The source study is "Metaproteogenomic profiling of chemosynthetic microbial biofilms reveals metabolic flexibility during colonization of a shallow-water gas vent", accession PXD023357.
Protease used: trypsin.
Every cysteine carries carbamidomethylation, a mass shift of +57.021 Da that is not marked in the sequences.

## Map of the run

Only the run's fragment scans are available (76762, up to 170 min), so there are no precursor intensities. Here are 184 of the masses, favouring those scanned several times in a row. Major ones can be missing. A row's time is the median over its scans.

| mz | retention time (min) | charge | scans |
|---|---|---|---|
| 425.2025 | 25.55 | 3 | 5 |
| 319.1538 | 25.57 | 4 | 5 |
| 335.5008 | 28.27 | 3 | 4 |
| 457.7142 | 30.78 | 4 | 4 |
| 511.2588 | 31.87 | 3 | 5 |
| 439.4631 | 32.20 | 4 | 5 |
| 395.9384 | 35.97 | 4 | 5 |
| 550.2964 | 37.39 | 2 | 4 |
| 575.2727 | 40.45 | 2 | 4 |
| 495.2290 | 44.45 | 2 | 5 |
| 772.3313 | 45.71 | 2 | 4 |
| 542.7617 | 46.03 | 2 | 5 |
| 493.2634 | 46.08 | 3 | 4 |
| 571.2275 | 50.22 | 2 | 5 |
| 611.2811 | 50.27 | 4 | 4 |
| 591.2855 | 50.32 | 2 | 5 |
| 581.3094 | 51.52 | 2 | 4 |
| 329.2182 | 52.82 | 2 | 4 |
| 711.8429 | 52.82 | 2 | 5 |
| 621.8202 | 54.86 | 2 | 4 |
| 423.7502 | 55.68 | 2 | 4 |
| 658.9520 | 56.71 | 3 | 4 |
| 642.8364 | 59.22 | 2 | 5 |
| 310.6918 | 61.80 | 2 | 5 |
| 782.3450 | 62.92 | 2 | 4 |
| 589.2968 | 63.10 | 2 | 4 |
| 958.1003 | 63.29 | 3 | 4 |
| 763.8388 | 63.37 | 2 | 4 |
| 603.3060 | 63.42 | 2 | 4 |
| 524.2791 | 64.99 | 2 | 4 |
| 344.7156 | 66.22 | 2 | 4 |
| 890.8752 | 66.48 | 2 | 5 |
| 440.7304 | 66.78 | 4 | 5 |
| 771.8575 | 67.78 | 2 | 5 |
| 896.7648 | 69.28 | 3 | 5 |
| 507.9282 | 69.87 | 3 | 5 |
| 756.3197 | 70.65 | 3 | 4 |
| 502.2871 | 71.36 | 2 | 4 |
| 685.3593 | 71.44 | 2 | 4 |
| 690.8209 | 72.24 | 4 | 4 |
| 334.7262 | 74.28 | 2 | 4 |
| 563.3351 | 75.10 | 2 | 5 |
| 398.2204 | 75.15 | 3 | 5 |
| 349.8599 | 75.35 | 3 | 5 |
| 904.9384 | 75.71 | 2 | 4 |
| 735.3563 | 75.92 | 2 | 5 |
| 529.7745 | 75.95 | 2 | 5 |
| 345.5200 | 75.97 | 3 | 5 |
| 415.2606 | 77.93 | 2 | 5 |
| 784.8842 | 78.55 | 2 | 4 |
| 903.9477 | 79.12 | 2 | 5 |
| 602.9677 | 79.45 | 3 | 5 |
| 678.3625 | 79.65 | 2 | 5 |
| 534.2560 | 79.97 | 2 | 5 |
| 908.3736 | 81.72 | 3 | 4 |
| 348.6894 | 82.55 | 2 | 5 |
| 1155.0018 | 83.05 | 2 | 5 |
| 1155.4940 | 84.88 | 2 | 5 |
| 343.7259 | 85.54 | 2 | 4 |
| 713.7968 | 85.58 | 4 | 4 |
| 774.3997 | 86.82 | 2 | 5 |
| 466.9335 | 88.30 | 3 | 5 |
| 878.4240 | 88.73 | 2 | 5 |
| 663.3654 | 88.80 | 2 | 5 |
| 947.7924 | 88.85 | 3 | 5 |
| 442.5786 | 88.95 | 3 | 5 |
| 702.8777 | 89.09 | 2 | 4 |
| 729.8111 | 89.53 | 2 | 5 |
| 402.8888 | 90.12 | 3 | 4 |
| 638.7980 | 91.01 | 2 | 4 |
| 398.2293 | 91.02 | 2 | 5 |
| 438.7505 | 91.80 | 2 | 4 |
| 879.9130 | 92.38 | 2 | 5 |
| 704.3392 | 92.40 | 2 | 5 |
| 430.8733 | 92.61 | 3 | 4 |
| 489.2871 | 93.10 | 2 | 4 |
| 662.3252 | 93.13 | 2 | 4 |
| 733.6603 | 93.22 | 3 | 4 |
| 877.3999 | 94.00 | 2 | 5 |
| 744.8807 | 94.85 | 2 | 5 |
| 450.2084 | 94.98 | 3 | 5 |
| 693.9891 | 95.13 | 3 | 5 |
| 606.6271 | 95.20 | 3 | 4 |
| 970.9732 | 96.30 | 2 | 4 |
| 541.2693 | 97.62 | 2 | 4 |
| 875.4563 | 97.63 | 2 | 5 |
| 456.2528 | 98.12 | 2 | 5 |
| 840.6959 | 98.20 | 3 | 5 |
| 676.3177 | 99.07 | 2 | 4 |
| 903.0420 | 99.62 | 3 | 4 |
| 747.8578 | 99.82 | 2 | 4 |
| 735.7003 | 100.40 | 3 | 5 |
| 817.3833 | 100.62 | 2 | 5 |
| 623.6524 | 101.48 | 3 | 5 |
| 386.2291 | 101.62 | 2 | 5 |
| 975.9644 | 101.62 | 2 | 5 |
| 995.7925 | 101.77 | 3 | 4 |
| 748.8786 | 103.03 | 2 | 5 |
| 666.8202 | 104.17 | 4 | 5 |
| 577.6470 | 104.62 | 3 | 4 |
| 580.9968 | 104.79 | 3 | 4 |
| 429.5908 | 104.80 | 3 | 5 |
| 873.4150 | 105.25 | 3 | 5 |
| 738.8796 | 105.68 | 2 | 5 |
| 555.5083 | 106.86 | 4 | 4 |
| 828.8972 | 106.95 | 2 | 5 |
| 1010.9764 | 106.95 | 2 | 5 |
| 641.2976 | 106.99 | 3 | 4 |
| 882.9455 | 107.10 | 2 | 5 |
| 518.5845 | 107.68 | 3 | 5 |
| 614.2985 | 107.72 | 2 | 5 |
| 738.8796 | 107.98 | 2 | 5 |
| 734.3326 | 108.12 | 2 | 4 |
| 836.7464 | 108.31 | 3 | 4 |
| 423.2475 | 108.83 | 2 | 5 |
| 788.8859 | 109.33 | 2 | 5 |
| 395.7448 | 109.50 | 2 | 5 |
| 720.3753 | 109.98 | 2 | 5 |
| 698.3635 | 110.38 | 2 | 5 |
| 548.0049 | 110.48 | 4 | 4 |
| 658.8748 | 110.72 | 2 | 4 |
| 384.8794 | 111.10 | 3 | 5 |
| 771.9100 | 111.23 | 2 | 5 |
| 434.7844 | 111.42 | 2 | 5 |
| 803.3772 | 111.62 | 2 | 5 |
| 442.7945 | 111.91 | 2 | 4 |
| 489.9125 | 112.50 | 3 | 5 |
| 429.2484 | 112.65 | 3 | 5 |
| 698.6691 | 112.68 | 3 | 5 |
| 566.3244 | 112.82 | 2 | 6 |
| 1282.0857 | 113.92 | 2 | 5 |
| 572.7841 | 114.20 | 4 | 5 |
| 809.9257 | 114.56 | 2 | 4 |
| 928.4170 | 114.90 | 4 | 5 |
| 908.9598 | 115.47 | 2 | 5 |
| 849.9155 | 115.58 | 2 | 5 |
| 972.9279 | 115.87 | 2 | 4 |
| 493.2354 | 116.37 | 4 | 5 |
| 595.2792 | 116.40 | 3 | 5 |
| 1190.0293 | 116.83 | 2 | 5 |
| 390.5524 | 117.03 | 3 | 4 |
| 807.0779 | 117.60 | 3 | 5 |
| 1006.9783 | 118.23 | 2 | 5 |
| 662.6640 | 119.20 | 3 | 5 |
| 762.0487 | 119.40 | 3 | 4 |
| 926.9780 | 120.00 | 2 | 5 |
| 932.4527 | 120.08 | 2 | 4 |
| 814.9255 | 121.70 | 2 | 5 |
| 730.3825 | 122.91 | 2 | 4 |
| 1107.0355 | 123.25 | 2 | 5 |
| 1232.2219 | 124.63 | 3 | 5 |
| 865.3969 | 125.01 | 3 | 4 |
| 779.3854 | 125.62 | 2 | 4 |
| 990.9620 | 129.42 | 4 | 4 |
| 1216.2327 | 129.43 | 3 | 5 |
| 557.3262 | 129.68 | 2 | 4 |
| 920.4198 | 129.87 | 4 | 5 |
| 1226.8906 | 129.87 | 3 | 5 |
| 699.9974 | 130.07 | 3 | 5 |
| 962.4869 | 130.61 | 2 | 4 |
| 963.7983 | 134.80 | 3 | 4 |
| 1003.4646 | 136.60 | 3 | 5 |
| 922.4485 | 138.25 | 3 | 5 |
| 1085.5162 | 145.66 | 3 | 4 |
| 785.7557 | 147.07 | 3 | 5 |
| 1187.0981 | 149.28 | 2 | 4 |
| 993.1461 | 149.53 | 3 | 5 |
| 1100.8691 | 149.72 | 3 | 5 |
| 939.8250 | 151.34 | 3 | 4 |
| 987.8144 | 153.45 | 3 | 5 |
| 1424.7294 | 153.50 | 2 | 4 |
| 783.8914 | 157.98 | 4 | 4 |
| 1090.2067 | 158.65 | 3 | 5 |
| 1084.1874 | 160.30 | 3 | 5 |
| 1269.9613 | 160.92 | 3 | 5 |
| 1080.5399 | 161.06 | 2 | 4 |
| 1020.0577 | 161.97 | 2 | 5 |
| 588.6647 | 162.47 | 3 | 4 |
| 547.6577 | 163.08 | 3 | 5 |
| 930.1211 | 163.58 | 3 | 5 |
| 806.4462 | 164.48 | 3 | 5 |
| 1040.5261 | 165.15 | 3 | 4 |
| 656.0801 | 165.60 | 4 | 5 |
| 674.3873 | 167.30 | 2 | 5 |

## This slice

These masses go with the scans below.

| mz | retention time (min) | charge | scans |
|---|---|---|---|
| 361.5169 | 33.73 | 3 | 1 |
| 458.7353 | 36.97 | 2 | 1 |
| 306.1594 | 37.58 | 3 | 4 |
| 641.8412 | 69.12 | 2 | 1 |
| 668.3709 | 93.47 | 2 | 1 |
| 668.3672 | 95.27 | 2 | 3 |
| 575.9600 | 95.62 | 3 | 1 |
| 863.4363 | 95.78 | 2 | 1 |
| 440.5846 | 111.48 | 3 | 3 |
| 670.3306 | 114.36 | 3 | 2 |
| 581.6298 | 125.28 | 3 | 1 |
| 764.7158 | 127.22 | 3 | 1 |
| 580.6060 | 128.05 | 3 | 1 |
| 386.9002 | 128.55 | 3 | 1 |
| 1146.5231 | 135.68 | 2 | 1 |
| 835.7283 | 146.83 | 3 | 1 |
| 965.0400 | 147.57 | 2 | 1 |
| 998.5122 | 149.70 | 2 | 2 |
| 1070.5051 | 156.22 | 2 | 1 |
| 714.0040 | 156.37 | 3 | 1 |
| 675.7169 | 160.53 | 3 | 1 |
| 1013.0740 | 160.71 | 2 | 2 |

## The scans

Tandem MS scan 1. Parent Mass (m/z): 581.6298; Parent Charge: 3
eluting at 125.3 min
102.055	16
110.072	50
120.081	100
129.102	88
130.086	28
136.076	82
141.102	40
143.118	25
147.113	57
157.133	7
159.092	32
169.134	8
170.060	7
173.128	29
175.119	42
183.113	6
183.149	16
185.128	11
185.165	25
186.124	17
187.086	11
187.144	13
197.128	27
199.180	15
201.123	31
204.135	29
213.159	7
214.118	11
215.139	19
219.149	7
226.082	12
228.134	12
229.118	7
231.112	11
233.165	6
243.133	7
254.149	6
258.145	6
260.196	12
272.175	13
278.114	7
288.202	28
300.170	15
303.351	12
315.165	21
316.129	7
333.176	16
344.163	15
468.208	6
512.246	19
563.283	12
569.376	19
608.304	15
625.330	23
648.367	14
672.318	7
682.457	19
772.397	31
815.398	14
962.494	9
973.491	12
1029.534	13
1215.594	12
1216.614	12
Interpreted peaks: 175.119 -> y1 | 512.246 -> y4 | 625.330 -> y5 | 772.397 -> y6 | 1029.534 -> y8 | 1215.594 -> y10 | 608.304 -> y10^2+ | 815.398 -> y13^2+ | 300.170 -> b2 | 272.175 -> a2 | 102.055 -> immonium E | 120.081 -> immonium F | 136.076 -> immonium Y | 159.092 -> immonium W
Leading candidate: IWEVADEKFISSYR (prob. 99%)

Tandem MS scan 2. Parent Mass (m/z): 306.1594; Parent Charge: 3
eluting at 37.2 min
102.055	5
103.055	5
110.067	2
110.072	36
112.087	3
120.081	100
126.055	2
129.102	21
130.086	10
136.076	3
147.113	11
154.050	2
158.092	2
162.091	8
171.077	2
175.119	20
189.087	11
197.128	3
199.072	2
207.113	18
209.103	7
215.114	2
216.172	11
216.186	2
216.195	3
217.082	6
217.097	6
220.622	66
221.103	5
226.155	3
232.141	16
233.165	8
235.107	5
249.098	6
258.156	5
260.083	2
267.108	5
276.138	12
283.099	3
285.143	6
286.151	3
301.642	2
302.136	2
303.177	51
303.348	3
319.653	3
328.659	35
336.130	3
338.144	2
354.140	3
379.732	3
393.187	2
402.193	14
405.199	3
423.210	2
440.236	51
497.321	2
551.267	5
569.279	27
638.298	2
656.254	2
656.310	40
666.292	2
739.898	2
Interpreted peaks: 175.119 -> y1 | 232.141 -> y2 | 303.177 -> y3 | 440.236 -> y4 | 220.622 -> y4^2+ | 569.279 -> y5 | 285.143 -> y5^2+ | 656.310 -> y6 | 328.659 -> y6^2+ | 402.193 -> y7^2+ | 158.092 -> y1-17 | 215.114 -> y2-17 | 286.151 -> y3-17 | 423.210 -> y4-17 | 551.267 -> y5-18 | 276.138 -> y5-18^2+ | 638.298 -> y6-18 | 319.653 -> y6-18^2+ | 393.187 -> y7-18^2+ | 233.165 -> a2 | 189.087 -> SE-28 internal | 199.072 -> SE-18 internal | 207.113 -> FS-28 internal | 209.103 -> HA internal | 217.082 -> SE internal | 217.097 -> FS-18 internal | 235.107 -> FS internal | 249.098 -> EH-18 internal | 267.108 -> EH internal | 336.130 -> SEH-18 internal | 338.144 -> EHA internal | 354.140 -> SEH internal | 102.055 -> immonium E | 110.072 -> immonium H | 112.087 -> immonium R-17 | 120.081 -> immonium F
Leading candidate: IFSEHAGR (prob. 99%)

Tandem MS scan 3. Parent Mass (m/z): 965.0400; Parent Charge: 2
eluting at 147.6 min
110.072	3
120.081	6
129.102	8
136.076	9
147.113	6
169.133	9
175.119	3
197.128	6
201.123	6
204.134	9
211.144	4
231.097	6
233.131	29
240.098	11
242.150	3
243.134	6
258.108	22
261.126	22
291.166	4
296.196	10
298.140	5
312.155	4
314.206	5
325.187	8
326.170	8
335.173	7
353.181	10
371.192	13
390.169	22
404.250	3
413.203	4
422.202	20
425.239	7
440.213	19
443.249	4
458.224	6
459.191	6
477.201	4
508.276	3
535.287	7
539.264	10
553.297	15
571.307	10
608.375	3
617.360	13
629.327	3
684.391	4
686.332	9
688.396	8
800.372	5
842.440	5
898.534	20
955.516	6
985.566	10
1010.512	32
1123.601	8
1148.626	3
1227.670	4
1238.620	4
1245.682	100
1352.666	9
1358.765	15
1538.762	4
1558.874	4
Interpreted peaks: 147.113 -> y1 | 204.134 -> y2 | 291.166 -> y3 | 404.250 -> y4 | 617.360 -> y7 | 688.396 -> y8 | 898.534 -> y10 | 985.566 -> y11 | 1148.626 -> y12 | 1245.682 -> y13 | 1358.765 -> y14 | 1558.874 -> y16 | 258.108 -> b2 | 371.192 -> b3 | 458.224 -> b4 | 571.307 -> b5 | 684.391 -> b6 | 129.102 -> y1-18 | 1227.670 -> y13-18 | 240.098 -> b2-18 | 353.181 -> b3-18 | 440.213 -> b4-18 | 553.297 -> b5-18 | 201.123 -> IS internal | 211.144 -> LP internal | 242.150 -> QI internal | 296.196 -> ISL-18 internal | 314.206 -> ISL internal | 629.327 -> PYSPLA internal | 136.076 -> immonium Y
Leading candidate: EQISLLPYSPLAGGVLSGK (prob. 99%)

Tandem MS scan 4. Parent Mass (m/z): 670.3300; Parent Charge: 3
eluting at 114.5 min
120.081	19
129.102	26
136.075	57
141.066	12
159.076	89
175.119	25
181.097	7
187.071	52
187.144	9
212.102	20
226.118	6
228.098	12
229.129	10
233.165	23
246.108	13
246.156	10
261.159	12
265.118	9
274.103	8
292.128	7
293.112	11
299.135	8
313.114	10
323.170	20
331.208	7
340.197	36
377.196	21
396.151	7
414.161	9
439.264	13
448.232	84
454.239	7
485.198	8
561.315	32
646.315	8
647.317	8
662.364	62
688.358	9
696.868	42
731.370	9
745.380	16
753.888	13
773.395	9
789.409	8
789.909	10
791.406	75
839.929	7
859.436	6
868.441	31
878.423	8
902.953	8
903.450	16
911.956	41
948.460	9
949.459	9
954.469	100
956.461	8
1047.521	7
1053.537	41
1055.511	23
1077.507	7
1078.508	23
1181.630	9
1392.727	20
Interpreted peaks: 175.119 -> y1 | 246.156 -> y2 | 377.196 -> y3 | 448.232 -> y4 | 561.315 -> y5 | 662.364 -> y6 | 791.406 -> y7 | 954.469 -> y8 | 1053.537 -> y9 | 1181.630 -> y10 | 1392.727 -> y12 | 696.868 -> y12^2+ | 753.888 -> y13^2+ | 789.409 -> y14^2+ | 839.929 -> y15^2+ | 868.441 -> y16^2+ | 911.956 -> y17^2+ | 187.071 -> b2 | 274.103 -> b3 | 1055.511 -> b11 | 229.129 -> y2-17 | 323.170 -> y6-17^2+ | 773.395 -> y7-18 | 688.358 -> y12-17^2+ | 745.380 -> y13-17^2+ | 859.436 -> y16-18^2+ | 902.953 -> y17-18^2+ | 903.450 -> y17-17^2+ | 313.114 -> b4-18 | 414.161 -> b5-18 | 485.198 -> b6-18 | 159.076 -> a2 | 246.108 -> a3 | 212.102 -> NP internal | 265.118 -> YE-28 internal | 293.112 -> YE internal | 340.197 -> PNK internal | 439.264 -> PNKV internal | 454.239 -> NPNK internal | 731.370 -> PNKVYE internal | 136.075 -> immonium Y | 789.909 -> y14^2+ M+1
Leading candidate: DASGTANPNKVYETIAMAR (prob. 99%)

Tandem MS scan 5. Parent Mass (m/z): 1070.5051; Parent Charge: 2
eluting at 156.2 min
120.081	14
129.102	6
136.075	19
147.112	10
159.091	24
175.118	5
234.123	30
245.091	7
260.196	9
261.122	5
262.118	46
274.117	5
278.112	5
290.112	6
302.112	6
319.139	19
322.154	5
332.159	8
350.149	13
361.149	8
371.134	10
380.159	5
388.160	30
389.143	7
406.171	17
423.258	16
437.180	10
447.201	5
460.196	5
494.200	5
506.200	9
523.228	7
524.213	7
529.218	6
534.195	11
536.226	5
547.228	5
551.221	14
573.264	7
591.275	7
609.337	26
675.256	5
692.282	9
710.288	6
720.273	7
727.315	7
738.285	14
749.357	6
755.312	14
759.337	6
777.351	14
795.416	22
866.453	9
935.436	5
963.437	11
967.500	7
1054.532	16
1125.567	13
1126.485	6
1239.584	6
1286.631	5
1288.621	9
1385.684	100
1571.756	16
Interpreted peaks: 147.112 -> y1 | 260.196 -> y2 | 423.258 -> y3 | 609.337 -> y4 | 795.416 -> y5 | 866.453 -> y6 | 967.500 -> y7 | 1054.532 -> y8 | 1125.567 -> y9 | 1288.621 -> y10 | 1385.684 -> y11 | 1571.756 -> y12 | 262.118 -> b2 | 319.139 -> b3 | 406.171 -> b4 | 755.312 -> b6 | 129.102 -> y1-18 | 245.091 -> b2-17 | 302.112 -> b3-17 | 388.160 -> b4-18 | 389.143 -> b4-17 | 551.221 -> b5-18 | 738.285 -> b6-17 | 234.123 -> a2 | 727.315 -> a6 | 261.122 -> PY internal | 322.154 -> YW-28 internal | 332.159 -> PYA internal | 350.149 -> YW internal | 437.180 -> SYW internal | 447.201 -> YWP internal | 494.200 -> GSYW internal | 536.226 -> WWY internal | 591.275 -> PYASTA internal | 120.081 -> immonium F | 136.075 -> immonium Y | 159.091 -> immonium W
Leading candidate: NFGSYWPYASTAWWYIK (prob. 99%)

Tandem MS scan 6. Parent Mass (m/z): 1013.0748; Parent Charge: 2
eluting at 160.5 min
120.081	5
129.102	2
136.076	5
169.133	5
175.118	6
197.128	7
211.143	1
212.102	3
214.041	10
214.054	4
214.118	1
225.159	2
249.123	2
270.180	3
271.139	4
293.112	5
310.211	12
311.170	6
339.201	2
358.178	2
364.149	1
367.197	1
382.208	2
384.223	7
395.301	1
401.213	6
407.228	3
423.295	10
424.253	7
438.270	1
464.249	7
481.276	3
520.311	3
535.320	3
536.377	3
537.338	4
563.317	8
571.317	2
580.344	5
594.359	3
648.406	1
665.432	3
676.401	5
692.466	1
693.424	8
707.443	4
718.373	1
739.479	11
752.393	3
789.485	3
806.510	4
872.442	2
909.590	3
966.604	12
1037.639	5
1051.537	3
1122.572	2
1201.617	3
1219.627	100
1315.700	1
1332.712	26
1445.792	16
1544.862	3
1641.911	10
Interpreted peaks: 175.118 -> y1 | 752.393 -> y6 | 1051.537 -> y9 | 1122.572 -> y10 | 1219.627 -> y11 | 1332.712 -> y12 | 1445.792 -> y13 | 1544.862 -> y14 | 1641.911 -> y15 | 270.180 -> b3 | 384.223 -> b4 | 481.276 -> b5 | 580.344 -> b6 | 693.424 -> b7 | 806.510 -> b8 | 1201.617 -> y11-18 | 367.197 -> b4-17 | 464.249 -> b5-17 | 563.317 -> b6-17 | 676.401 -> b7-17 | 789.485 -> b8-17 | 665.432 -> a7 | 169.133 -> PV-28 internal | 197.128 -> PV internal | 211.143 -> LP internal | 212.102 -> NP internal | 214.118 -> VN internal | 249.123 -> FT internal | 271.139 -> GVN internal | 310.211 -> PVL internal | 311.170 -> VNP internal | 339.201 -> LPAG internal | 423.295 -> PVLL internal | 424.253 -> NPVL internal | 120.081 -> immonium F
Leading candidate: LGVNPVLLPAGEIFTSLER (prob. 80%); LGVNPVLLPAGELYTALER (prob. 20%)

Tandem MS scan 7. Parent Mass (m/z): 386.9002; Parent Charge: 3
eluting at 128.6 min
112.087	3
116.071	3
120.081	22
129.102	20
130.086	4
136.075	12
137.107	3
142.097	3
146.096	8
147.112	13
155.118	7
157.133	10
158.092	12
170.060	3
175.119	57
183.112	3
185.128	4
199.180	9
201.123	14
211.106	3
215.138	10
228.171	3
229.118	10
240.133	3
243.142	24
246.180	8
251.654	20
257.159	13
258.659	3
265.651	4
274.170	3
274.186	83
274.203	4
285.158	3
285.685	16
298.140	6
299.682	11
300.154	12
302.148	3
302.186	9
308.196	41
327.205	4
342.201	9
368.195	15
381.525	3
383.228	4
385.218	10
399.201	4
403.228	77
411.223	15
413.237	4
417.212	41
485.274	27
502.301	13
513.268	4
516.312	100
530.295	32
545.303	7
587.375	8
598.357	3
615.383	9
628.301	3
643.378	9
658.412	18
Interpreted peaks: 175.119 -> y1 | 274.186 -> y2 | 403.228 -> y3 | 516.312 -> y4 | 258.659 -> y4^2+ | 417.212 -> b3 | 530.295 -> b4 | 643.378 -> b5 | 158.092 -> y1-17 | 257.159 -> y2-17 | 385.218 -> y3-18 | 399.201 -> b3-18 | 513.268 -> b4-17 | 502.301 -> a4 | 615.383 -> a5 | 201.123 -> EV-28 internal | 211.106 -> EV-18 internal | 229.118 -> EV internal | 342.201 -> IEV internal | 112.087 -> immonium R-17 | 136.075 -> immonium Y
Leading candidate: (+26)-YVQILIEVR (prob. 50%); (+26)-YVQILEIVR (prob. 25%)

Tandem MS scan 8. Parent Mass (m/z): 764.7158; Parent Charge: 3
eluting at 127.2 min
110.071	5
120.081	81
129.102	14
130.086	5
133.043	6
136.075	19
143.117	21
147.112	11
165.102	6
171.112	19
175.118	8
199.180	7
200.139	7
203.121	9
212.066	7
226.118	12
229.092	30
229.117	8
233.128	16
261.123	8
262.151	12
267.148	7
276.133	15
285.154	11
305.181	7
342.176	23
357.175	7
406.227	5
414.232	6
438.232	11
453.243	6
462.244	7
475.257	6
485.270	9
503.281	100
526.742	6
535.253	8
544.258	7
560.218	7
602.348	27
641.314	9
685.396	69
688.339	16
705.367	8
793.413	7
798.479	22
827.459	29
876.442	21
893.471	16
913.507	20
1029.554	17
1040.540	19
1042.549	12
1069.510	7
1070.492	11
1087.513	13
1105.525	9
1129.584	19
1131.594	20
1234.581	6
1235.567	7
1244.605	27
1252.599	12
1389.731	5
Interpreted peaks: 147.112 -> y1 | 305.181 -> y3 | 406.227 -> y4 | 503.281 -> y5 | 602.348 -> y6 | 893.471 -> y8 | 1040.540 -> y9 | 688.339 -> y12^2+ | 705.367 -> b6 | 1105.525 -> b10 | 1252.599 -> b11 | 129.102 -> y1-18 | 130.086 -> y1-17 | 485.270 -> y5-18 | 876.442 -> y8-17 | 438.232 -> y8-18^2+ | 462.244 -> b4-18 | 1087.513 -> b10-18 | 544.258 -> b10-18^2+ | 1234.581 -> b11-18 | 1235.567 -> b11-17 | 226.118 -> PQ internal | 276.133 -> FQ internal | 357.175 -> PTGT internal | 110.071 -> immonium H | 120.081 -> immonium F | 136.075 -> immonium Y
Leading candidate: QLTHPQPDTSFFQYVPTGTK (prob. 99%)

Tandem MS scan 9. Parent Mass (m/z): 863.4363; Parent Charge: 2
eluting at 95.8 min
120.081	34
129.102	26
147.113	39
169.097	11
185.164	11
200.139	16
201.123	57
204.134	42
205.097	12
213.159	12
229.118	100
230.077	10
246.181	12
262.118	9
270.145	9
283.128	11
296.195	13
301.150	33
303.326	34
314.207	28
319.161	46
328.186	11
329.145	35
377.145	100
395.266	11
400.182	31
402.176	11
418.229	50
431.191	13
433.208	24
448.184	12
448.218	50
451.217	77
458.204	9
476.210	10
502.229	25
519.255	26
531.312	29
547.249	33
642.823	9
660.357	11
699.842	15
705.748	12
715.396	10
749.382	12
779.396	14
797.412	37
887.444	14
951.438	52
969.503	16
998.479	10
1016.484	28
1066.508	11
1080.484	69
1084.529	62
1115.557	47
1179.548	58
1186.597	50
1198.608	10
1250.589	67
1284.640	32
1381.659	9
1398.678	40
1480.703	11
Interpreted peaks: 147.113 -> y1 | 246.181 -> y2 | 531.312 -> y5 | 660.357 -> y6 | 797.412 -> y7 | 969.503 -> y9 | 1084.529 -> y10 | 1284.640 -> y12 | 642.823 -> y12^2+ | 1398.678 -> y13 | 699.842 -> y13^2+ | 749.382 -> y14^2+ | 229.118 -> b2 | 328.186 -> b3 | 1066.508 -> b10 | 1480.703 -> b14 | 129.102 -> y1-18 | 779.396 -> y7-18 | 1381.659 -> y13-17 | 201.123 -> a2 | 301.150 -> VNS internal
Leading candidate: DLVNSLDTAHEEGVVK (prob. 99%)

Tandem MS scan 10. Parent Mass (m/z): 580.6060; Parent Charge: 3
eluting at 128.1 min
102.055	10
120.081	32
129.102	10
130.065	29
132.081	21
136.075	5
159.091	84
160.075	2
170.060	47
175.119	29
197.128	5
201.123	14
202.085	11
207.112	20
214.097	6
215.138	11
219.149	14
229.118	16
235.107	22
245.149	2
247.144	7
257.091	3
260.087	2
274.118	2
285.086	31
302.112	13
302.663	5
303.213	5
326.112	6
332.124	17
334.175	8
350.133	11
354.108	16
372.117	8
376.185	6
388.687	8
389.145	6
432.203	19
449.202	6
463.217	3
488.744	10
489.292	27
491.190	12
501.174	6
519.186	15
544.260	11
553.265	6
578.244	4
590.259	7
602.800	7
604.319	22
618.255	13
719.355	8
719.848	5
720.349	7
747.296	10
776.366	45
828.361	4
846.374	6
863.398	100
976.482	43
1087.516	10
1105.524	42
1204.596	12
Interpreted peaks: 175.119 -> y1 | 303.213 -> y2 | 489.292 -> y3 | 245.149 -> y3^2+ | 604.319 -> y4 | 302.663 -> y4^2+ | 776.366 -> y6 | 388.687 -> y6^2+ | 863.398 -> y7 | 432.203 -> y7^2+ | 976.482 -> y8 | 488.744 -> y8^2+ | 1105.524 -> y9 | 553.265 -> y9^2+ | 1204.596 -> y10 | 602.800 -> y10^2+ | 719.848 -> y12^2+ | 302.112 -> b2 | 389.145 -> b3 | 846.374 -> y7-17 | 1087.516 -> y9-18 | 544.260 -> y9-18^2+ | 274.118 -> a2 | 201.123 -> LS internal | 207.112 -> SF-28 internal | 219.149 -> FV-28 internal | 229.118 -> VE internal | 235.107 -> SF internal | 247.144 -> FV internal | 260.087 -> SGD internal | 332.124 -> DSF-18 internal | 334.175 -> SFV internal | 350.133 -> DSF internal | 376.185 -> FVE internal | 449.202 -> DSFV internal | 463.217 -> SFVE internal | 102.055 -> immonium E | 120.081 -> immonium F | 159.091 -> immonium W | 720.349 -> y12^2+ M+1
Leading candidate: WDSFVELSGDDWKR (prob. 99%)

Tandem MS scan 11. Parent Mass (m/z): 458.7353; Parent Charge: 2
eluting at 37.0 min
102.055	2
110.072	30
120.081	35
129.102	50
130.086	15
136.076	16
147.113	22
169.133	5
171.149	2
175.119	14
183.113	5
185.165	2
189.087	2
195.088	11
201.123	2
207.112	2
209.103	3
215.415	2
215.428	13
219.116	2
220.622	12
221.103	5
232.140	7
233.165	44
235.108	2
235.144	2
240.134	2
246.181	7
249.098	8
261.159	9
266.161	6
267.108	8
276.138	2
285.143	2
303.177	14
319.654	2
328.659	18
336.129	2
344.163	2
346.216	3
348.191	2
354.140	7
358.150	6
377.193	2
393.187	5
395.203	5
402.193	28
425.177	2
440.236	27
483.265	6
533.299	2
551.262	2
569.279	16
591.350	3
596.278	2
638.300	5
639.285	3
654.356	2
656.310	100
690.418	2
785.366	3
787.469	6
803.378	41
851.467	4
Same neutral mass as scan 2, in a different charge state and at about the same time. The peaks in common include that scan's y3, y4, y4^2+, y5, y5^2+, y6, y6^2+ and y7^2+.
Interpreted peaks: 175.119 -> y1 | 232.140 -> y2 | 303.177 -> y3 | 440.236 -> y4 | 220.622 -> y4^2+ | 569.279 -> y5 | 285.143 -> y5^2+ | 656.310 -> y6 | 328.659 -> y6^2+ | 803.378 -> y7 | 402.193 -> y7^2+ | 261.159 -> b2 | 348.191 -> b3 | 276.138 -> y5-18^2+ | 638.300 -> y6-18 | 639.285 -> y6-17 | 319.654 -> y6-18^2+ | 785.366 -> y7-18 | 393.187 -> y7-18^2+ | 596.278 -> b5-18 | 233.165 -> a2 | 207.112 -> FS-28 internal | 209.103 -> HA internal | 235.108 -> FS internal | 249.098 -> EH-18 internal | 267.108 -> EH internal | 336.129 -> SEH-18 internal | 354.140 -> SEH internal | 425.177 -> SEHA internal | 102.055 -> immonium E | 110.072 -> immonium H | 120.081 -> immonium F
Leading candidate: IFSEHAGR (prob. 99%)

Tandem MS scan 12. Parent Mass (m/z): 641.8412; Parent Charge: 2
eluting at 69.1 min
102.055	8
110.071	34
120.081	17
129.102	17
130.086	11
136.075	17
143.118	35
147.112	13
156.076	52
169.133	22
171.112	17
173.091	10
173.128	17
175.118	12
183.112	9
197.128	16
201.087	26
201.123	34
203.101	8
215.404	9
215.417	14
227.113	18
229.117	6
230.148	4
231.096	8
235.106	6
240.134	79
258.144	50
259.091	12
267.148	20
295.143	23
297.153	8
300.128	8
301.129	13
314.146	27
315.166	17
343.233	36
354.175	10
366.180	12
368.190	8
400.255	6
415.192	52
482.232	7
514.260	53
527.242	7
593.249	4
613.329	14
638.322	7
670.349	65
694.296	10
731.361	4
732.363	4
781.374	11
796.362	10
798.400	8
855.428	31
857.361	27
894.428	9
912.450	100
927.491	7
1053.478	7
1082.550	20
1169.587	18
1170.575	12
Interpreted peaks: 156.076 -> y1 | 227.113 -> y2 | 314.146 -> y3 | 415.192 -> y4 | 514.260 -> y5 | 798.400 -> y8 | 855.428 -> y9 | 912.450 -> y10 | 1082.550 -> y12 | 1169.587 -> y13 | 201.123 -> b2 | 258.144 -> b3 | 613.329 -> b7 | 670.349 -> b8 | 781.374 -> y8-17 | 183.112 -> b2-18 | 240.134 -> b3-18 | 173.128 -> a2 | 230.148 -> a3 | 143.118 -> GL-28 internal | 171.112 -> GL internal | 300.128 -> GGQG internal | 315.166 -> SGLG internal | 110.071 -> immonium H
Leading candidate: ISGLGGQGVVTSAH (prob. 99%)

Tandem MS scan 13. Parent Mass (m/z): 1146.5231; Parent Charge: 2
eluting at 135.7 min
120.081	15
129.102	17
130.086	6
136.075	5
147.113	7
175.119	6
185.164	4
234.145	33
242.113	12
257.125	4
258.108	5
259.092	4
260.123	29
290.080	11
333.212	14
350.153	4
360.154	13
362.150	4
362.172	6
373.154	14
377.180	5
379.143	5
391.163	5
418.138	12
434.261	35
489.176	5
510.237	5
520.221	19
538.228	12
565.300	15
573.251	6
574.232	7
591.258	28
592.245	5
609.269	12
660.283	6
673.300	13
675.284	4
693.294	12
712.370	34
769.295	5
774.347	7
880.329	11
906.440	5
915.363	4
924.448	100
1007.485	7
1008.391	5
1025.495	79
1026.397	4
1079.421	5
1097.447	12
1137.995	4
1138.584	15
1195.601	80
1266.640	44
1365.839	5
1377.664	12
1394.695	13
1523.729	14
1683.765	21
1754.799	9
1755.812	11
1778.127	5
Interpreted peaks: 147.113 -> y1 | 234.145 -> y2 | 1138.584 -> y10 | 1195.601 -> y11 | 1266.640 -> y12 | 1394.695 -> y13 | 1523.729 -> y14 | 1683.765 -> y15 | 1754.799 -> y16 | 260.123 -> b3 | 391.163 -> b4 | 538.228 -> b5 | 609.269 -> b6 | 769.295 -> b7 | 1026.397 -> b9 | 1097.447 -> b10 | 129.102 -> y1-18 | 130.086 -> y1-17 | 1377.664 -> y13-17 | 242.113 -> b3-18 | 373.154 -> b4-18 | 520.221 -> b5-18 | 591.258 -> b6-18 | 880.329 -> b8-18 | 1008.391 -> b9-18 | 1079.421 -> b10-18 | 510.237 -> a5 | 1137.995 -> precursor-17^2+ | 257.125 -> QAG internal | 258.108 -> EQ internal | 290.080 -> CE internal | 350.153 -> MFA internal | 360.154 -> PDF internal | 379.143 -> FAC internal | 418.138 -> CEQ internal | 489.176 -> ACEQ internal | 592.245 -> PDFMT internal | 120.081 -> immonium F | 1755.812 -> y16 M+1
Leading candidate: TGTMFACEQAGVTPDFMTISK (prob. 99%)

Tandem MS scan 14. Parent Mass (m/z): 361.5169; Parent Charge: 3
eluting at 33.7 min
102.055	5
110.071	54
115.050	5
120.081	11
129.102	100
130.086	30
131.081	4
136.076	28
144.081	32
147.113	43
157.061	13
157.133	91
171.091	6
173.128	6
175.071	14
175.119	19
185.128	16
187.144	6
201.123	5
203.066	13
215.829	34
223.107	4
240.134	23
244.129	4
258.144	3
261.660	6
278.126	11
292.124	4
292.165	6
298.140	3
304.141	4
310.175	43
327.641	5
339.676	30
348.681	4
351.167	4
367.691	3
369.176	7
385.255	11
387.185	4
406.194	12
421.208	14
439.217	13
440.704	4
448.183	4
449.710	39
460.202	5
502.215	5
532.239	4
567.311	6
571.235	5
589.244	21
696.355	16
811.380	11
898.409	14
Interpreted peaks: 147.113 -> y1 | 310.175 -> y2 | 439.217 -> y3 | 567.311 -> y4 | 696.355 -> y5 | 348.681 -> y5^2+ | 811.380 -> y6 | 406.194 -> y6^2+ | 898.409 -> y7 | 449.710 -> y7^2+ | 185.128 -> b2 | 387.185 -> b4 | 129.102 -> y1-18 | 130.086 -> y1-17 | 292.165 -> y2-18 | 421.208 -> y3-18 | 339.676 -> y5-18^2+ | 440.704 -> y7-18^2+ | 369.176 -> b4-18 | 460.202 -> b8-17^2+ | 157.133 -> a2 | 173.128 -> LS-28 internal | 175.071 -> SD-28 internal | 201.123 -> LS internal | 203.066 -> SD internal | 240.134 -> EK-18 internal | 258.144 -> EK internal | 502.215 -> DEKE internal | 102.055 -> immonium E | 136.076 -> immonium Y
Leading candidate: ALSDEKEYK (prob. 99%)

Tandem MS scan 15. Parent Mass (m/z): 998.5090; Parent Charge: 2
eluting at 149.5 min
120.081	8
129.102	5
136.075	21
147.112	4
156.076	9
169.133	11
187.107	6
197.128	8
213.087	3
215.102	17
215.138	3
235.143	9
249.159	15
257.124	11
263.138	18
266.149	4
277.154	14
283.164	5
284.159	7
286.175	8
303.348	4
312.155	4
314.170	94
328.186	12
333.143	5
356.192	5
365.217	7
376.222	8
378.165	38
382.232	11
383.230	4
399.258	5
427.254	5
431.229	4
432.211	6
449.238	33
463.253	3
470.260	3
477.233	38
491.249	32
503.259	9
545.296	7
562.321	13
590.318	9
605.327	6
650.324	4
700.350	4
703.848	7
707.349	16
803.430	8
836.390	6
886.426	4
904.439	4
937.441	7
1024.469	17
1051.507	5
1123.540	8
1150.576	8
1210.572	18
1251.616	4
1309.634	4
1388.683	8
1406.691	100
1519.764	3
Interpreted peaks: 156.076 -> y1 | 257.124 -> y2 | 356.192 -> y3 | 503.259 -> y4 | 650.324 -> y5 | 707.349 -> y6 | 836.390 -> y7 | 937.441 -> y8 | 1024.469 -> y9 | 1123.540 -> y10 | 1210.572 -> y11 | 1309.634 -> y12 | 1406.691 -> y13 | 703.848 -> y13^2+ | 1519.764 -> y14 | 215.102 -> b2 | 314.170 -> b3 | 477.233 -> b4 | 590.318 -> b5 | 1388.683 -> y13-18 | 187.107 -> a2 | 286.175 -> a3 | 449.238 -> a4 | 562.321 -> a5 | 169.133 -> PV-28 internal | 197.128 -> PV internal | 235.143 -> VY-28 internal | 249.159 -> YI-28 internal | 263.138 -> VY internal | 266.149 -> PVS-18 internal | 277.154 -> YI internal | 284.159 -> PVS internal | 376.222 -> VYI internal | 378.165 -> DVY internal | 383.230 -> PVSV internal | 470.260 -> PVSVS internal | 491.249 -> DVYI internal | 120.081 -> immonium F | 136.075 -> immonium Y
Leading candidate: VDVYIPVSVSTEGFFVTH (prob. 99%)

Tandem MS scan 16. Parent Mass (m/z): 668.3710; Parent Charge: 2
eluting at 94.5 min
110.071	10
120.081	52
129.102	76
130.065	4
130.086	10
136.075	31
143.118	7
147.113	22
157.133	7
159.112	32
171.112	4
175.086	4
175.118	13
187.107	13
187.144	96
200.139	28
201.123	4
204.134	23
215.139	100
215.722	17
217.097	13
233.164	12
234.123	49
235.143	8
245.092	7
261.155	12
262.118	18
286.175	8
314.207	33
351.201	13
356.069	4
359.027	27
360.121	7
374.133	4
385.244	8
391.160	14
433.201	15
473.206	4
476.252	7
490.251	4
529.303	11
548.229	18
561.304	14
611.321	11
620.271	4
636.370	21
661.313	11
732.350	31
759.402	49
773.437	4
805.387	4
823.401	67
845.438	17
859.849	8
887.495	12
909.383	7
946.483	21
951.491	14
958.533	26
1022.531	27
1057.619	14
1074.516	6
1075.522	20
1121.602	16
Interpreted peaks: 147.113 -> y1 | 204.134 -> y2 | 351.201 -> y3 | 611.321 -> y5 | 823.401 -> y7 | 951.491 -> y8 | 476.252 -> y8^2+ | 1022.531 -> y9 | 1121.602 -> y10 | 561.304 -> y10^2+ | 215.139 -> b2 | 314.207 -> b3 | 385.244 -> b4 | 129.102 -> y1-18 | 130.086 -> y1-17 | 187.107 -> y2-17 | 759.402 -> y7-64 | 805.387 -> y7-18 | 887.495 -> y8-64 | 958.533 -> y9-64 | 529.303 -> y10-64^2+ | 187.144 -> a2 | 636.370 -> precursor-64^2+ | 143.118 -> VA-28 internal | 171.112 -> VA internal | 200.139 -> AK internal | 360.121 -> PDM(ox) internal | 473.206 -> PDM(ox)L internal | 620.271 -> PDM(ox)LF internal | 120.081 -> immonium F
Leading candidate: TLVAKPDM(ox)LFGK (prob. 99%)

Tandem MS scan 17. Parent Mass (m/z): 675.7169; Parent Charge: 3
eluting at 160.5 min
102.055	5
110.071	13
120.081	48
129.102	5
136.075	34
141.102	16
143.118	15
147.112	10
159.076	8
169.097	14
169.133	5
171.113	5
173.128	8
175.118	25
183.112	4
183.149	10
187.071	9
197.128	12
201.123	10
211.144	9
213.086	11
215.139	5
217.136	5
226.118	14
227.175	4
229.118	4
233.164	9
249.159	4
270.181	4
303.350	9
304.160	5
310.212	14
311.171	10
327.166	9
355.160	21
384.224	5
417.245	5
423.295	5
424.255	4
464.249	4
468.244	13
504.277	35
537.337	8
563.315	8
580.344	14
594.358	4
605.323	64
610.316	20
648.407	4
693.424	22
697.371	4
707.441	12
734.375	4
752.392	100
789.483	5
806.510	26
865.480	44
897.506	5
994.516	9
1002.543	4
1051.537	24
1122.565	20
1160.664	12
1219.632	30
Interpreted peaks: 175.118 -> y1 | 304.160 -> y2 | 417.245 -> y3 | 504.277 -> y4 | 605.323 -> y5 | 752.392 -> y6 | 865.480 -> y7 | 994.516 -> y8 | 1051.537 -> y9 | 1122.565 -> y10 | 1219.632 -> y11 | 610.316 -> y11^2+ | 171.113 -> b2 | 270.181 -> b3 | 384.224 -> b4 | 580.344 -> b6 | 693.424 -> b7 | 806.510 -> b8 | 1160.664 -> b12 | 734.375 -> y6-18 | 464.249 -> b5-17 | 563.315 -> b6-17 | 789.483 -> b8-17 | 143.118 -> a2 | 141.102 -> PA-28 internal | 159.076 -> GE-28 internal | 169.097 -> PA internal | 169.133 -> PV-28 internal | 173.128 -> SL-28 internal | 183.112 -> SL-18 internal | 183.149 -> LP-28 internal | 187.071 -> GE internal | 197.128 -> PV internal | 201.123 -> SL internal | 211.144 -> LP internal | 226.118 -> PAG internal | 227.175 -> LL internal | 310.212 -> PVL internal | 311.171 -> VNP internal | 355.160 -> PAGE internal | 423.295 -> PVLL internal | 424.255 -> NPVL internal | 468.244 -> PAGEI internal | 102.055 -> immonium E | 120.081 -> immonium F
Leading candidate: LGVNPVLLPAGEIFTSLER (prob. 99%)

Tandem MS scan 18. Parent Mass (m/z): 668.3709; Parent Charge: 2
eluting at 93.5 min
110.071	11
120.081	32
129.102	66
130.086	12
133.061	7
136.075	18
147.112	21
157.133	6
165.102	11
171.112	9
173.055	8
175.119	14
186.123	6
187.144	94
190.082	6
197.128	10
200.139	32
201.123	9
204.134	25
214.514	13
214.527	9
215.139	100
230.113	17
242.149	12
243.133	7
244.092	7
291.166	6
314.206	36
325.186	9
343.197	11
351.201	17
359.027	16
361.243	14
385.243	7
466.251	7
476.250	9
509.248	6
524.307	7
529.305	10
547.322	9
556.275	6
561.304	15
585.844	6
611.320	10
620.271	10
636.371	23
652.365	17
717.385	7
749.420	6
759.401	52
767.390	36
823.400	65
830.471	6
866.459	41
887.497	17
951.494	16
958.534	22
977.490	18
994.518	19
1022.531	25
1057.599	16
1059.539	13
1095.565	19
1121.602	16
The same precursor as scan 16. The peaks in common include scan 16's y3, y5, y7, y8, y8^2+, y9, y10 and y10^2+.
Interpreted peaks: 147.112 -> y1 | 204.134 -> y2 | 351.201 -> y3 | 611.320 -> y5 | 823.400 -> y7 | 951.494 -> y8 | 476.250 -> y8^2+ | 1022.531 -> y9 | 1121.602 -> y10 | 561.304 -> y10^2+ | 215.139 -> b2 | 314.206 -> b3 | 385.243 -> b4 | 129.102 -> y1-18 | 130.086 -> y1-17 | 186.123 -> y2-18 | 547.322 -> y5-64 | 759.401 -> y7-64 | 887.497 -> y8-64 | 958.534 -> y9-64 | 1057.599 -> y10-64 | 529.305 -> y10-64^2+ | 197.128 -> b2-18 | 187.144 -> a2 | 636.371 -> precursor-64^2+ | 171.112 -> VA internal | 200.139 -> AK internal | 620.271 -> PDM(ox)LF internal | 120.081 -> immonium F
Leading candidate: TLVAKPDM(ox)LFGK (prob. 99%)

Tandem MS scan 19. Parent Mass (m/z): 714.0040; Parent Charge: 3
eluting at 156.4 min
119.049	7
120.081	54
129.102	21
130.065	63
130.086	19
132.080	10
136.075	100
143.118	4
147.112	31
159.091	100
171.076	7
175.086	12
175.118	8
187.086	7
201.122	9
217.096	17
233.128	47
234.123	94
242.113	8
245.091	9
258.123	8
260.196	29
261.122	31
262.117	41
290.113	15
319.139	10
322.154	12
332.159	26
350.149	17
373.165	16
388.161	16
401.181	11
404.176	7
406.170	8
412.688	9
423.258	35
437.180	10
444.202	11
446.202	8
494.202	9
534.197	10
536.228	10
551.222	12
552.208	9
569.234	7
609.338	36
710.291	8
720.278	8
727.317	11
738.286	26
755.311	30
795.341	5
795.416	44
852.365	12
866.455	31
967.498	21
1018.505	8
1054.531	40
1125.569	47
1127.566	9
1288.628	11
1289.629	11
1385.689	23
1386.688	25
The same neutral mass as scan 5, at another charge and at about the same time. Shared peaks include scan 5's y4, y5, y6, y7, y8, y9, y10 and y11.
Interpreted peaks: 147.112 -> y1 | 260.196 -> y2 | 423.258 -> y3 | 609.338 -> y4 | 795.416 -> y5 | 866.455 -> y6 | 967.498 -> y7 | 1054.531 -> y8 | 1125.569 -> y9 | 1288.628 -> y10 | 1385.689 -> y11 | 262.117 -> b2 | 319.139 -> b3 | 406.170 -> b4 | 569.234 -> b5 | 755.311 -> b6 | 852.365 -> b7 | 129.102 -> y1-18 | 130.086 -> y1-17 | 245.091 -> b2-17 | 388.161 -> b4-18 | 551.222 -> b5-18 | 552.208 -> b5-17 | 738.286 -> b6-17 | 234.123 -> a2 | 727.317 -> a6 | 233.128 -> PY-28 internal | 258.123 -> AW internal | 261.122 -> PY internal | 322.154 -> YW-28 internal | 332.159 -> PYA internal | 350.149 -> YW internal | 373.165 -> WW internal | 437.180 -> SYW internal | 444.202 -> AWW internal | 446.202 -> STAW internal | 494.202 -> GSYW internal | 536.228 -> WWY internal | 120.081 -> immonium F | 136.075 -> immonium Y | 159.091 -> immonium W | 1289.629 -> y10 M+1 | 1386.688 -> y11 M+1
Leading candidate: NFGSYWPYASTAWWYIK (prob. 99%)

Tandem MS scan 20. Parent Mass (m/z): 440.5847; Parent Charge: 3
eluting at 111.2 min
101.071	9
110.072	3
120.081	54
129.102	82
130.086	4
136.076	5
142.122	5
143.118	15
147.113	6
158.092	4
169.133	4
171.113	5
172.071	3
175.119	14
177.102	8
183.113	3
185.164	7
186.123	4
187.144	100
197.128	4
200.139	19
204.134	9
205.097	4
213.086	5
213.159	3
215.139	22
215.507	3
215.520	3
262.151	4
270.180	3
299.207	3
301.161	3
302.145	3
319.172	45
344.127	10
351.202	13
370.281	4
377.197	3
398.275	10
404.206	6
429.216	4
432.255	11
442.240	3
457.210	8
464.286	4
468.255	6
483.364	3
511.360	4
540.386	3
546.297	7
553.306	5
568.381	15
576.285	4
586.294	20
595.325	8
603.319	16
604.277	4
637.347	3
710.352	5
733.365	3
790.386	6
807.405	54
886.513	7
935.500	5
Compared with scan 18, the neutral mass is about 15.99 Da lighter. Shared peaks include scan 18's b2, y1, y2 and y3. Shifted by that mass, divided by the ion's charge: scan 18's y5 to 595.325, y7 to 807.405, y8 to 935.500, y8^2+ to 468.255, y10^2+ to 553.306.
Interpreted peaks: 147.113 -> y1 | 204.134 -> y2 | 351.202 -> y3 | 464.286 -> y4 | 595.325 -> y5 | 710.352 -> y6 | 807.405 -> y7 | 404.206 -> y7^2+ | 935.500 -> y8 | 468.255 -> y8^2+ | 553.306 -> y10^2+ | 215.139 -> b2 | 129.102 -> y1-18 | 130.086 -> y1-17 | 186.123 -> y2-18 | 790.386 -> y7-17 | 197.128 -> b2-18 | 187.144 -> a2 | 143.118 -> VA-28 internal | 171.113 -> VA internal | 177.102 -> FG-28 internal | 185.164 -> LV-28 internal | 200.139 -> AK internal | 205.097 -> FG internal | 213.086 -> PD internal | 213.159 -> LV internal | 344.127 -> PDM internal | 457.210 -> PDML internal | 604.277 -> PDMLF internal | 120.081 -> immonium F
Leading candidate: TLVAKPDMLFGK (prob. 99%)
Likely also present: KLGVIGFGNIGSR, charge 3, m/z 439.93; its peaks: 175.119 -> y1 | 262.151 -> y2 | 299.207 -> b3 | 319.172 -> y3 | 398.275 -> b4 | 432.255 -> y4 | 511.360 -> b5 | 546.297 -> y5 | 568.381 -> b6 | 603.319 -> y6 | 886.513 -> b9

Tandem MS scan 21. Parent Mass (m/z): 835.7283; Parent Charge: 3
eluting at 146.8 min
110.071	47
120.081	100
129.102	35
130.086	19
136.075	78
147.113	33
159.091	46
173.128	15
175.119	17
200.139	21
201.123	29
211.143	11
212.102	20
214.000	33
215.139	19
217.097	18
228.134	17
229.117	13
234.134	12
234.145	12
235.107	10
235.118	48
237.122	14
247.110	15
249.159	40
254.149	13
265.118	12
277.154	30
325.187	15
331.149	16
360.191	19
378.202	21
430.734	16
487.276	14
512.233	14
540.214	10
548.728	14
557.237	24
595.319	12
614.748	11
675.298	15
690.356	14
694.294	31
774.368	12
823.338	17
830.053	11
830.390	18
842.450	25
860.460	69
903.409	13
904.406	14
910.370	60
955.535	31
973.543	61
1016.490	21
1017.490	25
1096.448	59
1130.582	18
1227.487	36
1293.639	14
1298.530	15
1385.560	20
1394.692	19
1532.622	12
Interpreted peaks: 147.113 -> y1 | 557.237 -> y4 | 694.294 -> y5 | 823.338 -> y6 | 910.370 -> y7 | 1096.448 -> y8 | 548.728 -> y8^2+ | 1227.487 -> y9 | 1298.530 -> y10 | 1385.560 -> y11 | 1532.622 -> y12 | 235.118 -> b2 | 690.356 -> b6 | 860.460 -> b8 | 430.734 -> b8^2+ | 973.543 -> b9 | 487.276 -> b9^2+ | 129.102 -> y1-18 | 130.086 -> y1-17 | 540.214 -> y4-17 | 331.149 -> b3-18 | 842.450 -> b8-18 | 955.535 -> b9-18 | 595.319 -> b11-18^2+ | 830.053 -> precursor-17^3+ | 200.139 -> NI-28 internal | 201.123 -> VE-28 internal | 212.102 -> PN internal | 217.097 -> FS-18 internal | 228.134 -> NI internal | 229.117 -> VE internal | 235.107 -> FS internal | 325.187 -> PNI internal | 110.071 -> immonium H | 120.081 -> immonium F | 136.075 -> immonium Y | 159.091 -> immonium W | 830.390 -> precursor-17^3+ M+1
Leading candidate: HPNIVELGIFSAMWSEHCSYK (prob. 80%); HPNIVEIGIFSAMWSEHCSYK (prob. 20%)

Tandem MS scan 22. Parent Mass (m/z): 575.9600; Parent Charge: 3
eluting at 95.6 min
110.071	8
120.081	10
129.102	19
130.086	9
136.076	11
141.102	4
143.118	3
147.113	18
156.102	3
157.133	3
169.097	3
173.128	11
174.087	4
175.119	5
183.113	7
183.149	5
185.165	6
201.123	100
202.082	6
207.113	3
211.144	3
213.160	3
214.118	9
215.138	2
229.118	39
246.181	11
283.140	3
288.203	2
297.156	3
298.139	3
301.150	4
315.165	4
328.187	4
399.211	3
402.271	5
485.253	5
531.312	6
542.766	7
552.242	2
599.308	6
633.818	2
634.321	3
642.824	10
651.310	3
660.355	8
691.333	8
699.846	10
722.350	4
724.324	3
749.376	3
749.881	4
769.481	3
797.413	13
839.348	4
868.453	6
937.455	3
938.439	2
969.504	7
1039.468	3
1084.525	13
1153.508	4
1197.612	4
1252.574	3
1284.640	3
The same neutral mass as scan 9, at another charge and at about the same time. The peaks in common include that scan's y6, y7, y9, y10, y12, y12^2+, y13^2+ and y14^2+.
Interpreted peaks: 147.113 -> y1 | 246.181 -> y2 | 173.128 -> y3^2+ | 402.271 -> y4 | 531.312 -> y5 | 660.355 -> y6 | 797.413 -> y7 | 399.211 -> y7^2+ | 868.453 -> y8 | 969.504 -> y9 | 485.253 -> y9^2+ | 1084.525 -> y10 | 542.766 -> y10^2+ | 1197.612 -> y11 | 599.308 -> y11^2+ | 1284.640 -> y12 | 642.824 -> y12^2+ | 699.846 -> y13^2+ | 749.376 -> y14^2+ | 229.118 -> b2 | 328.187 -> b3 | 129.102 -> y1-18 | 130.086 -> y1-17 | 633.818 -> y12-18^2+ | 691.333 -> y13-17^2+ | 201.123 -> a2 | 174.087 -> NS-28 internal | 185.165 -> LV-28 internal | 202.082 -> NS internal | 213.160 -> LV internal | 214.118 -> VN internal | 283.140 -> VNS-18 internal | 297.156 -> NSL-18 internal | 301.150 -> VNS internal | 315.165 -> NSL internal | 110.071 -> immonium H | 634.321 -> y12-18^2+ M+1 | 749.881 -> y14^2+ M+1
Leading candidate: DLVNSLDTAHEEGVVK (prob. 99%)

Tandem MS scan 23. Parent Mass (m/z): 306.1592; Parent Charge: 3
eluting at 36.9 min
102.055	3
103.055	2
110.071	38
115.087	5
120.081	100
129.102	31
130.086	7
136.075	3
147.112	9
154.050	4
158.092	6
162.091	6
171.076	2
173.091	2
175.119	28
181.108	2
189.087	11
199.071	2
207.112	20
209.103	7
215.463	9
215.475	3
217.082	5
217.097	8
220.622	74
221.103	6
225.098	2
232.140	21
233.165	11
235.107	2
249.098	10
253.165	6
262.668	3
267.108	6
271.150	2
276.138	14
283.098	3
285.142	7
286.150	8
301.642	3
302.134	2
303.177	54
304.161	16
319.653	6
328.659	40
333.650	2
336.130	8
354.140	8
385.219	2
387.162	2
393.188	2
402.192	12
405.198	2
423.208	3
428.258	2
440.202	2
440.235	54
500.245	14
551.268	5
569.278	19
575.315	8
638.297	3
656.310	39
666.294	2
Same neutral mass as scan 11, in a different charge state and at about the same time. The peaks in common include scan 11's y3, y4, y4^2+, y5, y5^2+, y6, y6^2+ and y7^2+.
Interpreted peaks: 175.119 -> y1 | 232.140 -> y2 | 303.177 -> y3 | 440.235 -> y4 | 220.622 -> y4^2+ | 569.278 -> y5 | 285.142 -> y5^2+ | 656.310 -> y6 | 328.659 -> y6^2+ | 402.192 -> y7^2+ | 158.092 -> y1-17 | 286.150 -> y3-17 | 423.208 -> y4-17 | 551.268 -> y5-18 | 276.138 -> y5-18^2+ | 638.297 -> y6-18 | 319.653 -> y6-18^2+ | 393.188 -> y7-18^2+ | 233.165 -> a2 | 181.108 -> HA-28 internal | 189.087 -> SE-28 internal | 199.071 -> SE-18 internal | 207.112 -> FS-28 internal | 209.103 -> HA internal | 217.082 -> SE internal | 217.097 -> FS-18 internal | 235.107 -> FS internal | 249.098 -> EH-18 internal | 267.108 -> EH internal | 336.130 -> SEH-18 internal | 354.140 -> SEH internal | 102.055 -> immonium E | 110.071 -> immonium H | 120.081 -> immonium F
Leading candidate: IFSEHAGR (prob. 99%)

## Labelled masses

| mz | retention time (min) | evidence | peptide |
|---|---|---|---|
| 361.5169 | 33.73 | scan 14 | ALSDEKEYK |
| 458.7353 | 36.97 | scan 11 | IFSEHAGR |
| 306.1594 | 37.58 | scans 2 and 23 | IFSEHAGR |
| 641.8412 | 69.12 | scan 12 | ISGLGGQGVVTSAH |
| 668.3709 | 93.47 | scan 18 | TLVAKPDM(ox)LFGK |
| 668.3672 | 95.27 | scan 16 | TLVAKPDM(ox)LFGK |
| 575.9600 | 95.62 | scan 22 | DLVNSLDTAHEEGVVK |
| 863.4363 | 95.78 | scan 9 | DLVNSLDTAHEEGVVK |
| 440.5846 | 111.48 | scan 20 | TLVAKPDMLFGK |
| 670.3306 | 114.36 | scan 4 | DASGTANPNKVYETIAMAR |
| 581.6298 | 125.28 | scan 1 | IWEVADEKFISSYR |
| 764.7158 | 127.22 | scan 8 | QLTHPQPDTSFFQYVPTGTK |
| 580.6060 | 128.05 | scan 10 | WDSFVELSGDDWKR |
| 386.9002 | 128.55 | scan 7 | (+26)-YVQILIEVR (only a guess) |
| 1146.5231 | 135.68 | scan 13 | TGTMFACEQAGVTPDFMTISK |
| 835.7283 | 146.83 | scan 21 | HPNIVELGIFSAMWSEHCSYK (I or L uncertain) |
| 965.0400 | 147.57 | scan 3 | EQISLLPYSPLAGGVLSGK |
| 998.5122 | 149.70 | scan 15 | VDVYIPVSVSTEGFFVTH |
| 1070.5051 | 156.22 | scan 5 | NFGSYWPYASTAWWYIK |
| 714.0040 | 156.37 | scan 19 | NFGSYWPYASTAWWYIK |
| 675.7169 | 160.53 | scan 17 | LGVNPVLLPAGEIFTSLER |
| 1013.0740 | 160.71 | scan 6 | LGVNPVLLPAGEIFTSLER (uncertain) |